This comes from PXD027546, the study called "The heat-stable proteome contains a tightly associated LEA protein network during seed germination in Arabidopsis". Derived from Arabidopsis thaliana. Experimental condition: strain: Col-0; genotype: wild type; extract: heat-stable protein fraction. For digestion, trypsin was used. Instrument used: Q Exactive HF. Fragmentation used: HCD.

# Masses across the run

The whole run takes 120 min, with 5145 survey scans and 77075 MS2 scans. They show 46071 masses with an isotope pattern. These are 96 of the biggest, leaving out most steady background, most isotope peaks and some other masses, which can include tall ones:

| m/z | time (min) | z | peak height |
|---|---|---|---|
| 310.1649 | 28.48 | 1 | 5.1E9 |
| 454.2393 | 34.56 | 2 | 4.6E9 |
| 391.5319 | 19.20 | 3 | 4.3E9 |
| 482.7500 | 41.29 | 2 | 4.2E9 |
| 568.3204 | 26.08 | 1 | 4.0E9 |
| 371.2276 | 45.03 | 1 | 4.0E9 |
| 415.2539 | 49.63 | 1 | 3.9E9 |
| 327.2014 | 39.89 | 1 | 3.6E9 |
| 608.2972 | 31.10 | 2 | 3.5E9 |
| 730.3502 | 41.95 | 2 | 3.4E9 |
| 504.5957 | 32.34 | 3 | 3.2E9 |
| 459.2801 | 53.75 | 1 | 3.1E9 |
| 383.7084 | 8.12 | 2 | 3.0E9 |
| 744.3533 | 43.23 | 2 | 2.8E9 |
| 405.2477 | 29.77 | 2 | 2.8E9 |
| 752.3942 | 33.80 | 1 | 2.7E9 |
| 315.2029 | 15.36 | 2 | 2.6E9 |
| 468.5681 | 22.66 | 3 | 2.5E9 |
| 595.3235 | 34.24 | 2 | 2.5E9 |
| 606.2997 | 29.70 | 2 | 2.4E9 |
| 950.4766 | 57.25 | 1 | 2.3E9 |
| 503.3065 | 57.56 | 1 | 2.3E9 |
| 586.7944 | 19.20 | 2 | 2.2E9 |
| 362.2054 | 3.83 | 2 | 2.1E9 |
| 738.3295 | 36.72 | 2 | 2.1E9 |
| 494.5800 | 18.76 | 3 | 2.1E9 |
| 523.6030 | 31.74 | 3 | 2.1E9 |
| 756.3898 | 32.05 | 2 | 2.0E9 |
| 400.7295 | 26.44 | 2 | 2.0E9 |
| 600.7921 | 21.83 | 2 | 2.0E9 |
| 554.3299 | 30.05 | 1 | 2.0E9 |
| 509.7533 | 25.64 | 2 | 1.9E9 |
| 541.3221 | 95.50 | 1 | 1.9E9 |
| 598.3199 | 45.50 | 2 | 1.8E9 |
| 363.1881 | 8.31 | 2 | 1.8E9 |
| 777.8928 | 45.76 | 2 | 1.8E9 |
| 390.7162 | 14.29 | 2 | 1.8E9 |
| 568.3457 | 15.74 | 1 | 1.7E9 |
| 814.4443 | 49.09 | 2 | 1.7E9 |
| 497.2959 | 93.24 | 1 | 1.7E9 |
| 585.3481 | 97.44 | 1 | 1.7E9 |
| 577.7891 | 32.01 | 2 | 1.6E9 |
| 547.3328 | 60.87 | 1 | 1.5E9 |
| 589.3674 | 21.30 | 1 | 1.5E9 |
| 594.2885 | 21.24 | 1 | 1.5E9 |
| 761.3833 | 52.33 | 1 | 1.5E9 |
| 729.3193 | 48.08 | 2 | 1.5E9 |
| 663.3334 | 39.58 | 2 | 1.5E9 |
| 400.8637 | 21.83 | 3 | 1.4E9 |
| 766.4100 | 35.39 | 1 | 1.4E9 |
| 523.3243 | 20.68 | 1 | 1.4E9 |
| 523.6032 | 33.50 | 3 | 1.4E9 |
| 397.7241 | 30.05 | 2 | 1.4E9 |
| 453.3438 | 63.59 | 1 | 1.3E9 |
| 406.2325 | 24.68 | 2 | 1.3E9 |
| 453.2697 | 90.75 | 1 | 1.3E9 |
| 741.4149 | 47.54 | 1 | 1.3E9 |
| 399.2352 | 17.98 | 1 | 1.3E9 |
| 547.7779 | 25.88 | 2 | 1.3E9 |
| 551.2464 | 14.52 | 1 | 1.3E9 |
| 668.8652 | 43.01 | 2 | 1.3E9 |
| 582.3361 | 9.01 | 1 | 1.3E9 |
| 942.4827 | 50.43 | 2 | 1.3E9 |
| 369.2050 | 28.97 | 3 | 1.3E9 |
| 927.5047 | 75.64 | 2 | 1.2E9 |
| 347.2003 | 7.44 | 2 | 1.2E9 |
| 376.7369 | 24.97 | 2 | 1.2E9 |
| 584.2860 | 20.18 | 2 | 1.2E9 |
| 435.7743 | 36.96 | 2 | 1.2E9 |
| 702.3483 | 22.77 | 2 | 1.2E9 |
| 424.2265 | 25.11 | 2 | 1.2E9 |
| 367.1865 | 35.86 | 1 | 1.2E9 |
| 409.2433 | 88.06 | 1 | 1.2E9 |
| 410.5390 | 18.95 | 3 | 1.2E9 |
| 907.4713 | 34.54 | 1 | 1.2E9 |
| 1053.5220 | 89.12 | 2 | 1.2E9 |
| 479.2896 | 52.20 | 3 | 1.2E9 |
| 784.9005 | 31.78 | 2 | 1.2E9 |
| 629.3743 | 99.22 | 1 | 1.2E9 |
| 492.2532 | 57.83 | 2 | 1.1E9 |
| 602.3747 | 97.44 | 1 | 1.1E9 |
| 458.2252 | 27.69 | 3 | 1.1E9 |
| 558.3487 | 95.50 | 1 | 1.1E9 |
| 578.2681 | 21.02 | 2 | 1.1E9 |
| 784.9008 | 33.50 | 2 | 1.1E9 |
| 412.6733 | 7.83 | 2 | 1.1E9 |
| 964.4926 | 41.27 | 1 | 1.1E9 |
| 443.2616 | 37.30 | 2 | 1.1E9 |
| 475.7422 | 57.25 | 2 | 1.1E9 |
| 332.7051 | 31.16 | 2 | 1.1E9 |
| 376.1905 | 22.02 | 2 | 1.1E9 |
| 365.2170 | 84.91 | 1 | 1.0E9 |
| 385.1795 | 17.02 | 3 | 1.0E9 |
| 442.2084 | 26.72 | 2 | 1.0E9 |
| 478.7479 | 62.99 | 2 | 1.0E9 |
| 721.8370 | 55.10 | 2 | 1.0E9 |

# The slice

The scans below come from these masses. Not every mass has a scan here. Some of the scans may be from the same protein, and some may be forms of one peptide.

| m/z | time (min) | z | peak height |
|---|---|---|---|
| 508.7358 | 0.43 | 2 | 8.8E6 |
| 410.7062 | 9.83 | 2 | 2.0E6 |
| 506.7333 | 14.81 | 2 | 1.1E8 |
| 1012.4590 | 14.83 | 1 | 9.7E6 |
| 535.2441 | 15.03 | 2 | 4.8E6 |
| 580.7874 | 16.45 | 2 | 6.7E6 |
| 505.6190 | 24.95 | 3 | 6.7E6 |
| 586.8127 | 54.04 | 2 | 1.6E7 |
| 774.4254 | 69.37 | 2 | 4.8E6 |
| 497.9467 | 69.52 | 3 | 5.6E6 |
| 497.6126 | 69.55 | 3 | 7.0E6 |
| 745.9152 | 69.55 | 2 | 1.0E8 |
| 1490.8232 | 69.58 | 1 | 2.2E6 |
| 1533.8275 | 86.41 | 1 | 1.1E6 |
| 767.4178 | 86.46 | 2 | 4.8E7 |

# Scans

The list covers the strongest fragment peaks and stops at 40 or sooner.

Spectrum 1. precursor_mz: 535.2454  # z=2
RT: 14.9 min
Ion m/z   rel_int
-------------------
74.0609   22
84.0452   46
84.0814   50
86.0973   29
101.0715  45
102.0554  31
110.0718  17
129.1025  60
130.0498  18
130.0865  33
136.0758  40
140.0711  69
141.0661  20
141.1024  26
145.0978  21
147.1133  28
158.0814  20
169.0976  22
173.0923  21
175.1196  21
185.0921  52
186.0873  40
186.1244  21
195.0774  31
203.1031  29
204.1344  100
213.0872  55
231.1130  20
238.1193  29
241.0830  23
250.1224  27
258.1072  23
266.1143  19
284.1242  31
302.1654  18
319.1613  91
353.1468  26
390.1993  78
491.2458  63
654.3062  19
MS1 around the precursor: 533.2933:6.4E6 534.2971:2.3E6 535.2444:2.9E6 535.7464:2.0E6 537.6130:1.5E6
Interpreted peaks: y1 at 147.1133, y2 at 319.1613, y3 at 390.1993, y4 at 491.2458, y5 at 654.3062, y1-18 at 129.1025, y1-17 at 130.0865, b2-18 at 213.0872, b3-18 at 284.1242, a1 at 102.0554, a2 at 203.1031, immonium T at 74.0609, immonium E-18 at 84.0452, immonium K-17 at 84.0814, immonium Y at 136.0758
Sequence: ETANYTAD(+57.02)K
Confidence in the match: fair, 75%
Source protein: Late embryogenesis abundant protein ECP63 (ECP63, Q9SKP0), if the peptide is right

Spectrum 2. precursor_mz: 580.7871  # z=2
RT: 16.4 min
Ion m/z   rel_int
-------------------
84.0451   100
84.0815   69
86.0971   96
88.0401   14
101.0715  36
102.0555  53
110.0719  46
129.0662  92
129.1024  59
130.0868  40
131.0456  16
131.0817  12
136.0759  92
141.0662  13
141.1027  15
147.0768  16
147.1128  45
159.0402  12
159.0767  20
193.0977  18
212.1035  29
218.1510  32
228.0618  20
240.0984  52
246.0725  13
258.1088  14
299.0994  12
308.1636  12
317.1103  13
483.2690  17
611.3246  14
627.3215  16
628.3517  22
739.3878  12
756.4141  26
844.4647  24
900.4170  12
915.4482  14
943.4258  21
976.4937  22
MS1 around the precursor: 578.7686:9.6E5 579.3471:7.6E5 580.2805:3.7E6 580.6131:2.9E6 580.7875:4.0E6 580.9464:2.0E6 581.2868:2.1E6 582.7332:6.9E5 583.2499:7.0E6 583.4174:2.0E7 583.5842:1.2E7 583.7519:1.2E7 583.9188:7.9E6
Interpreted peaks: y1 at 147.1128, y2 at 218.1510, y8 at 844.4647, b1 at 159.0402, b2 at 246.0725, b3 at 317.1103, b9 at 943.4258, y1-18 at 129.1024, y1-17 at 130.0868, b2-18 at 228.0618, b3-18 at 299.0994, a1 at 131.0456, immonium E-18 at 84.0451, immonium K-17 at 84.0815, immonium D at 88.0401, immonium E at 102.0555
Sequence: (+43.01)-DSAAVRGNEAK
Confidence in the match: fair, 80%
Source protein: Late embryogenesis abundant protein ECP63 (ECP63, Q9SKP0), if the peptide is right

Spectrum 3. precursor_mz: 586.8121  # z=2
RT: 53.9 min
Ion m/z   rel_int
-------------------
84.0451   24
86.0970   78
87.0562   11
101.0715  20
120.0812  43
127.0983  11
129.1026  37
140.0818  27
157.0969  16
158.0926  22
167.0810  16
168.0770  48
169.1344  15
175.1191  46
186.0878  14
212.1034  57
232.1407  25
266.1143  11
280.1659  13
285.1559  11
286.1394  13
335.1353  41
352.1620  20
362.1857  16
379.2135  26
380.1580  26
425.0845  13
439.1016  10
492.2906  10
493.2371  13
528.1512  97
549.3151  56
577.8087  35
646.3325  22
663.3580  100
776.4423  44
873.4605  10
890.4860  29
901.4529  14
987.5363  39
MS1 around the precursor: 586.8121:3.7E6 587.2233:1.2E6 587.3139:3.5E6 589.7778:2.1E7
Interpreted peaks: y1 at 175.1191, y2 at 232.1407, y3 at 379.2135, y4 at 492.2906, y5 at 549.3151, y6 at 663.3580, y7 at 776.4423, y8 at 890.4860, y9 at 987.5363, b2 at 186.0878, y3-17 at 362.1857, y6-17 at 646.3325, y8-17 at 873.4605, b2-18 at 168.0770, b3-17 at 266.1143, b4-17 at 380.1580, b5-17 at 493.2371, a1 at 101.0715, a2 at 158.0926, precursor-18^2 at 577.8087, internal PN at 212.1034, internal LNG at 285.1559, immonium Q-17 at 84.0451, immonium L/I at 86.0970, immonium N at 87.0562, immonium F at 120.0812
Sequence: QGPNLNGLFGR
Confidence in the match: firm, 99%
Source protein: Cytochrome c-2 (CYTC-2, Q9T0G2) (or a close relative)

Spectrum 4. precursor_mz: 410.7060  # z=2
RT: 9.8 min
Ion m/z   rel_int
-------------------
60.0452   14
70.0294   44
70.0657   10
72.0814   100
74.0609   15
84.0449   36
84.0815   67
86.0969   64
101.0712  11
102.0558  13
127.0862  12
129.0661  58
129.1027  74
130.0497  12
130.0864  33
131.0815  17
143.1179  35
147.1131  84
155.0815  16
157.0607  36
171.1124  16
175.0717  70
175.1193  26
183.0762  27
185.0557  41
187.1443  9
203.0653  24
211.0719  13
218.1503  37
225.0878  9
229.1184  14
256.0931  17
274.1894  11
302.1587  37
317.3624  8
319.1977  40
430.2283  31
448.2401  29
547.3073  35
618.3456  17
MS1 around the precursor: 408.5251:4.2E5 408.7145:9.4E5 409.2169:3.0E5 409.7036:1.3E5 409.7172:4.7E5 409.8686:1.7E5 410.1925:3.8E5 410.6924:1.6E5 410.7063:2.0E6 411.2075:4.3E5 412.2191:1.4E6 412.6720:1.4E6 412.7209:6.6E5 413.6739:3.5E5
Interpreted peaks: y1 at 147.1131, y2 at 218.1503, y3 at 319.1977, y4 at 448.2401, y5 at 547.3073, y6 at 618.3456, b2 at 203.0653, y1-18 at 129.1027, y1-17 at 130.0864, y4-18 at 430.2283, b2-18 at 185.0557, b3-18 at 256.0931, a2 at 175.0717, internal AV-28 at 143.1179, internal AV at 171.1124, internal VE at 229.1184, immonium S at 60.0452, immonium V at 72.0814, immonium T at 74.0609, immonium E-18 at 84.0449, immonium K-17 at 84.0815, immonium E at 102.0558
Sequence: DSAVETAK
Confidence in the match: firm, 99%
Source protein: Late embryogenesis abundant protein ECP63 (ECP63, Q9SKP0)

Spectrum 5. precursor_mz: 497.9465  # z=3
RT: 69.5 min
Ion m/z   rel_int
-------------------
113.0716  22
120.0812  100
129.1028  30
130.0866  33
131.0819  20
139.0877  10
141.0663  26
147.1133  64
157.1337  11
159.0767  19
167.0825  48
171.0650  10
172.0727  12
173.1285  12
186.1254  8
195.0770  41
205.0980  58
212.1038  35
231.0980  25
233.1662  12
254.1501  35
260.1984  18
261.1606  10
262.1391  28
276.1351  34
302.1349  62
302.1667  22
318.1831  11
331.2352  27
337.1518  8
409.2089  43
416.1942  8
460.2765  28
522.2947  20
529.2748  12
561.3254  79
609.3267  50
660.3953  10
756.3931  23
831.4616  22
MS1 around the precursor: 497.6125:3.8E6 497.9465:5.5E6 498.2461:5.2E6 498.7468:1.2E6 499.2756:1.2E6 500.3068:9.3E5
Interpreted peaks: y1 at 147.1133, y2 at 260.1984, y3 at 331.2352, y4 at 460.2765, y5 at 561.3254, y6 at 660.3953, y8 at 831.4616, b2 at 159.0767, y1-18 at 129.1028, y1-17 at 130.0866, b2-18 at 141.0663, b3-18 at 254.1501, b6-18 at 529.2748, a2 at 131.0819, internal GN at 172.0727, internal FG at 205.0980, internal TE at 231.0980, internal IF-28 at 233.1662, internal IF at 261.1606, internal FGA at 276.1351, internal TEA at 302.1349, internal IFG at 318.1831, immonium F at 120.0812
Sequence: GTIFGALGNVTEAIK isolated at M+1
Confidence in the match: firm, 99%
Source protein: Late embryogenesis abundant protein ECP63 (ECP63, Q9SKP0)

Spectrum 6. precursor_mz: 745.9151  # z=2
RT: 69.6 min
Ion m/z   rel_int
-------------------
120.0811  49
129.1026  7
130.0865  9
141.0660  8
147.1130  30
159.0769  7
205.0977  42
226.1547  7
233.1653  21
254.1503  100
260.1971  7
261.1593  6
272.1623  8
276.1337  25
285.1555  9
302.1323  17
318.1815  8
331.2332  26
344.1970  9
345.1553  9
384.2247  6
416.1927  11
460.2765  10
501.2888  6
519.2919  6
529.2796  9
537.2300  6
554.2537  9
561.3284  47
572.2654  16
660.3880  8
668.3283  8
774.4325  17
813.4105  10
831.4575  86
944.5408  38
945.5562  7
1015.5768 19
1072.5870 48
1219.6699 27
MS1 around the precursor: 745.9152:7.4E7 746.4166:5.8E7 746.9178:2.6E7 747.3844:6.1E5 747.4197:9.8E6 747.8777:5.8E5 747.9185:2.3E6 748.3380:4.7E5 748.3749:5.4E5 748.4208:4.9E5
Interpreted peaks: y1 at 147.1130, y2 at 260.1971, y3 at 331.2332, y4 at 460.2765, y5 at 561.3284, y6 at 660.3880, y7 at 774.4325, y8 at 831.4575, y9 at 944.5408, y10 at 1015.5768, y11 at 1072.5870, y12 at 1219.6699, b2 at 159.0769, b3 at 272.1623, y1-18 at 129.1026, y1-17 at 130.0865, b2-18 at 141.0660, b3-18 at 254.1503, b6-18 at 529.2796, internal FG at 205.0977, internal IF-28 at 233.1653, internal IF at 261.1593, internal FGA at 276.1337, internal LGN at 285.1555, internal TEA at 302.1323, internal IFG at 318.1815, internal LGNV at 384.2247, immonium F at 120.0811
Sequence: GTIFGALGNVTEAIK
Confidence in the match: firm, 99%
Source protein: Late embryogenesis abundant protein ECP63 (ECP63, Q9SKP0)

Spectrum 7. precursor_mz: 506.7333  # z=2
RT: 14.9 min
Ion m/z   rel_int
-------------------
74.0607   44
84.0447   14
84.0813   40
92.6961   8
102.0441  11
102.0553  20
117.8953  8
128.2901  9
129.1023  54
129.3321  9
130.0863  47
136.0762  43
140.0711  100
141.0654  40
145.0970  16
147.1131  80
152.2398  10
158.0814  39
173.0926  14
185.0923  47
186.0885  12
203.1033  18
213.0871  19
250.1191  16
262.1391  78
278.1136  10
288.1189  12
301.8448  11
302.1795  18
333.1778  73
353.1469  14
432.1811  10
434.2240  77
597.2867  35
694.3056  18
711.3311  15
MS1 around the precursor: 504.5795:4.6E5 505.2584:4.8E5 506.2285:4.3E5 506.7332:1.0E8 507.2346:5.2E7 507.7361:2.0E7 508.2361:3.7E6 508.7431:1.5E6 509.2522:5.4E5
Interpreted peaks: y1 at 147.1131, y2 at 262.1391, y3 at 333.1778, y4 at 434.2240, y5 at 597.2867, y6 at 711.3311, y1-18 at 129.1023, y1-17 at 130.0863, y6-17 at 694.3056, b2-18 at 213.0871, a1 at 102.0553, a2 at 203.1033, internal TA-28 at 145.0970, internal TA at 173.0926, internal AN at 186.0885, internal NY-28 at 250.1191, internal NY at 278.1136, internal TAD at 288.1189, immonium T at 74.0607, immonium E-18 at 84.0447, immonium K-17 at 84.0813, immonium Y at 136.0762
Sequence: ETANYTADK
Confidence in the match: firm, 99%
Source protein: Late embryogenesis abundant protein ECP63 (ECP63, Q9SKP0)

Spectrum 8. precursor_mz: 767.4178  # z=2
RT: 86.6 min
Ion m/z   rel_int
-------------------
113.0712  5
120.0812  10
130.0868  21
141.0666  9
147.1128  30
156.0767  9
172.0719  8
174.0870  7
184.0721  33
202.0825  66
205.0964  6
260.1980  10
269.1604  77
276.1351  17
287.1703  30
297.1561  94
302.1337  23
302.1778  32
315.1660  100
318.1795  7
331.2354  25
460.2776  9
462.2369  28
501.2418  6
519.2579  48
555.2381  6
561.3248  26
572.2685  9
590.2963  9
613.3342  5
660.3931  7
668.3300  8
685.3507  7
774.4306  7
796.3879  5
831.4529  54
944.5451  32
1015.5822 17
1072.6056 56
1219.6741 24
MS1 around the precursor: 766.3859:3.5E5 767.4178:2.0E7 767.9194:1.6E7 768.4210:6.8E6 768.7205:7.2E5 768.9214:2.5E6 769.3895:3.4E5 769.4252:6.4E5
Compared with scan 6, the neutral mass is about 43.01 Da heavier. Recurring here: that scan's y5, y6, y7, y8, y9, y10, y11 and y12. Shifted by that mass: scan 6's b2 to 202.0825, b3 to 315.1660.
Interpreted peaks: y1 at 147.1128, y2 at 260.1980, y3 at 331.2354, y4 at 460.2776, y5 at 561.3248, y6 at 660.3931, y7 at 774.4306, y8 at 831.4529, y9 at 944.5451, y10 at 1015.5822, y11 at 1072.6056, y12 at 1219.6741, b2 at 202.0825, b3 at 315.1660, b4 at 462.2369, b5 at 519.2579, b6 at 590.2963, y1-17 at 130.0868, b2-18 at 184.0721, b3-18 at 297.1561, b5-18 at 501.2418, a2 at 174.0870, a3 at 287.1703, internal GN at 172.0719, internal FG at 205.0964, internal FGA at 276.1351, internal TEA at 302.1337, internal IFG at 318.1795, immonium F at 120.0812
Sequence: (+43.01)-GTIFGALGNVTEAIK
Confidence in the match: good, 90%
Source protein: Late embryogenesis abundant protein ECP63 (ECP63, Q9SKP0)

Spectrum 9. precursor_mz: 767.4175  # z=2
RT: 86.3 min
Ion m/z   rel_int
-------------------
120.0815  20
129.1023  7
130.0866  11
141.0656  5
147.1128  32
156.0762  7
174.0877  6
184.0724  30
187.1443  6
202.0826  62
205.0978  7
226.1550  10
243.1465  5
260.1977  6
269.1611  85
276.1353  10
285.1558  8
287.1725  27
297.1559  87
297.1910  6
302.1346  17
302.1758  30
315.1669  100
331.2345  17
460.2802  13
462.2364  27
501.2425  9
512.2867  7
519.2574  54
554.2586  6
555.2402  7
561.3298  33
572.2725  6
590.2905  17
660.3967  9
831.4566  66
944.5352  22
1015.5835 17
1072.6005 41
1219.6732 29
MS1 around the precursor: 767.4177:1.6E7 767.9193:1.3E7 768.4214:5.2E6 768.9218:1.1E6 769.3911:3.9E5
The same precursor as scan 8 and at about the same time. Shared peaks include scan 8's y4, y5, y6, y8, y9, y10, y11 and y12.
Interpreted peaks: y1 at 147.1128, y2 at 260.1977, y3 at 331.2345, y4 at 460.2802, y5 at 561.3298, y6 at 660.3967, y8 at 831.4566, y9 at 944.5352, y10 at 1015.5835, y11 at 1072.6005, y12 at 1219.6732, b2 at 202.0826, b3 at 315.1669, b4 at 462.2364, b5 at 519.2574, b6 at 590.2905, y1-18 at 129.1023, y1-17 at 130.0866, b2-18 at 184.0724, b3-18 at 297.1559, b5-18 at 501.2425, a2 at 174.0877, a3 at 287.1725, internal FG at 205.0978, internal FGA at 276.1353, internal LGN at 285.1558, internal TEA at 302.1346, immonium F at 120.0815
Sequence: (+43.01)-GTIFGALGNVTEAIK
Confidence in the match: good, 90%
Source protein: Late embryogenesis abundant protein ECP63 (ECP63, Q9SKP0)

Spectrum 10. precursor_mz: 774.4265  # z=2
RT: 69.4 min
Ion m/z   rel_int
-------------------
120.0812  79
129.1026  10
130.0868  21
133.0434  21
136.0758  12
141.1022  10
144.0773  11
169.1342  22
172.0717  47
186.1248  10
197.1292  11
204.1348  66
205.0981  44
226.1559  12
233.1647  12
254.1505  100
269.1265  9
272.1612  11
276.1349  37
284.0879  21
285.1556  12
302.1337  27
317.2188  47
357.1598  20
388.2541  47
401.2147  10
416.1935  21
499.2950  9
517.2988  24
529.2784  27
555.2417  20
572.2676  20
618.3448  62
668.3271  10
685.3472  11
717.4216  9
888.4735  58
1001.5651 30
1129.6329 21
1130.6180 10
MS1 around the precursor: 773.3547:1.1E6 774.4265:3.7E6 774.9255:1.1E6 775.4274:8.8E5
Interpreted peaks: none
Sequence: unknown

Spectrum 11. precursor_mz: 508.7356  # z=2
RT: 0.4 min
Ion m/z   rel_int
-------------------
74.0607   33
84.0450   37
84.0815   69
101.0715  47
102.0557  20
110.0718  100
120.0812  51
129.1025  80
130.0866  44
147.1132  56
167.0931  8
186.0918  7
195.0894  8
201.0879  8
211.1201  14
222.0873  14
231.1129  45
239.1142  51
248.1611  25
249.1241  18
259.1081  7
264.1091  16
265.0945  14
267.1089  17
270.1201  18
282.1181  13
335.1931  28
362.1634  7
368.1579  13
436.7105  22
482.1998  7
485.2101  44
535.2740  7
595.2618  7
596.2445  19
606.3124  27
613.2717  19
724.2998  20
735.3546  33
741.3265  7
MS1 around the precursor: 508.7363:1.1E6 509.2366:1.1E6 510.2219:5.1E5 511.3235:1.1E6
Interpreted peaks: y1 at 147.1132, y2 at 248.1611, y3 at 335.1931, y5 at 535.2740, y6 at 606.3124, y7 at 735.3546, y8^2 at 436.7105, b2 at 282.1181, b4 at 482.1998, y1-18 at 129.1025, y1-17 at 130.0866, b2-18 at 264.1091, immonium T at 74.0607, immonium E-18 at 84.0450, immonium K-17 at 84.0815, immonium E at 102.0557, immonium H at 110.0718
Sequence: (+43.01)-THEAAESTK
Confidence in the match: good, 90%
Source protein: Late embryogenesis abundant protein ECP63 (ECP63, Q9SKP0)

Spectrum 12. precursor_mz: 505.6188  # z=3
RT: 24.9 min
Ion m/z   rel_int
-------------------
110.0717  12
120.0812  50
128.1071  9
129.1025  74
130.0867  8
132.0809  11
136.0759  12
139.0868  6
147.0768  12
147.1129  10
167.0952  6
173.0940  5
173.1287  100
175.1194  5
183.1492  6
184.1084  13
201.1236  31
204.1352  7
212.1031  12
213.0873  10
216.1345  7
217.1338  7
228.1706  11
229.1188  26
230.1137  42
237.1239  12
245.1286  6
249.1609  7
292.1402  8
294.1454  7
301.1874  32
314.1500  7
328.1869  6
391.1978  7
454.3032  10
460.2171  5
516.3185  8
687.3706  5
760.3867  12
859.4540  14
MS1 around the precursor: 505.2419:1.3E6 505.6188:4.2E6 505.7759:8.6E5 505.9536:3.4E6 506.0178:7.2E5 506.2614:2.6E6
Interpreted peaks: y1 at 147.1129, y2 at 204.1352, y3 at 301.1874, y5 at 516.3185, y7 at 760.3867, y8 at 859.4540, b2 at 201.1236, y1-18 at 129.1025, y1-17 at 130.0867, a2 at 173.1287, internal VVE at 328.1869
Sequence: TVVEVKVEDSKPGK
Confidence in the match: firm, 99%
Source protein: Late embryogenesis abundant protein ECP63 (ECP63, Q9SKP0)

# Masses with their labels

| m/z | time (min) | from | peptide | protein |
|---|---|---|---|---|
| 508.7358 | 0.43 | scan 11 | (+43.01)-THEAAESTK | ECP63 |
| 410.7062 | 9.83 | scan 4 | DSAVETAK | ECP63 |
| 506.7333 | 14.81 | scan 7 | ETANYTADK | ECP63 |
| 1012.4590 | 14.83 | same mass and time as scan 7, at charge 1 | ETANYTADK | ECP63 |
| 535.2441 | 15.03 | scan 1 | ETANYTAD(+57.02)K (uncertain) | ECP63, if the peptide is right |
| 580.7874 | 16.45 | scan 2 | (+43.01)-DSAAVRGNEAK (uncertain) | ECP63, if the peptide is right |
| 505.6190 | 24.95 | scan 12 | TVVEVKVEDSKPGK | ECP63 |
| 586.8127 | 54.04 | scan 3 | QGPNLNGLFGR | CYTC-2 (or a close relative) |
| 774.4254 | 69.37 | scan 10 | no label | - |
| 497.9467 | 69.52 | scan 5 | GTIFGALGNVTEAIK isolated at M+1 | ECP63 |
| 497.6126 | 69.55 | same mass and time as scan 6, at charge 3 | GTIFGALGNVTEAIK | ECP63 |
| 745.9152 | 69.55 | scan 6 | GTIFGALGNVTEAIK | ECP63 |
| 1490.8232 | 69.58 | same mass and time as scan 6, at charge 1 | GTIFGALGNVTEAIK | ECP63 |
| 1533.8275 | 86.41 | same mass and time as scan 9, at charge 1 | (+43.01)-GTIFGALGNVTEAIK | ECP63 |
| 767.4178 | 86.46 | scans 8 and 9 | (+43.01)-GTIFGALGNVTEAIK | ECP63 |

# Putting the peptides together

- Scans 4, 5, 6, 7, 8, 9, 11 and 12: 5 peptides of Late embryogenesis abundant protein ECP63 (ECP63, Q9SKP0). These scans cover residues 77-85, 141-149, 265-272, 363-377 and 402-415 of its 448 residues. Scans 1 and 2 may belong here too.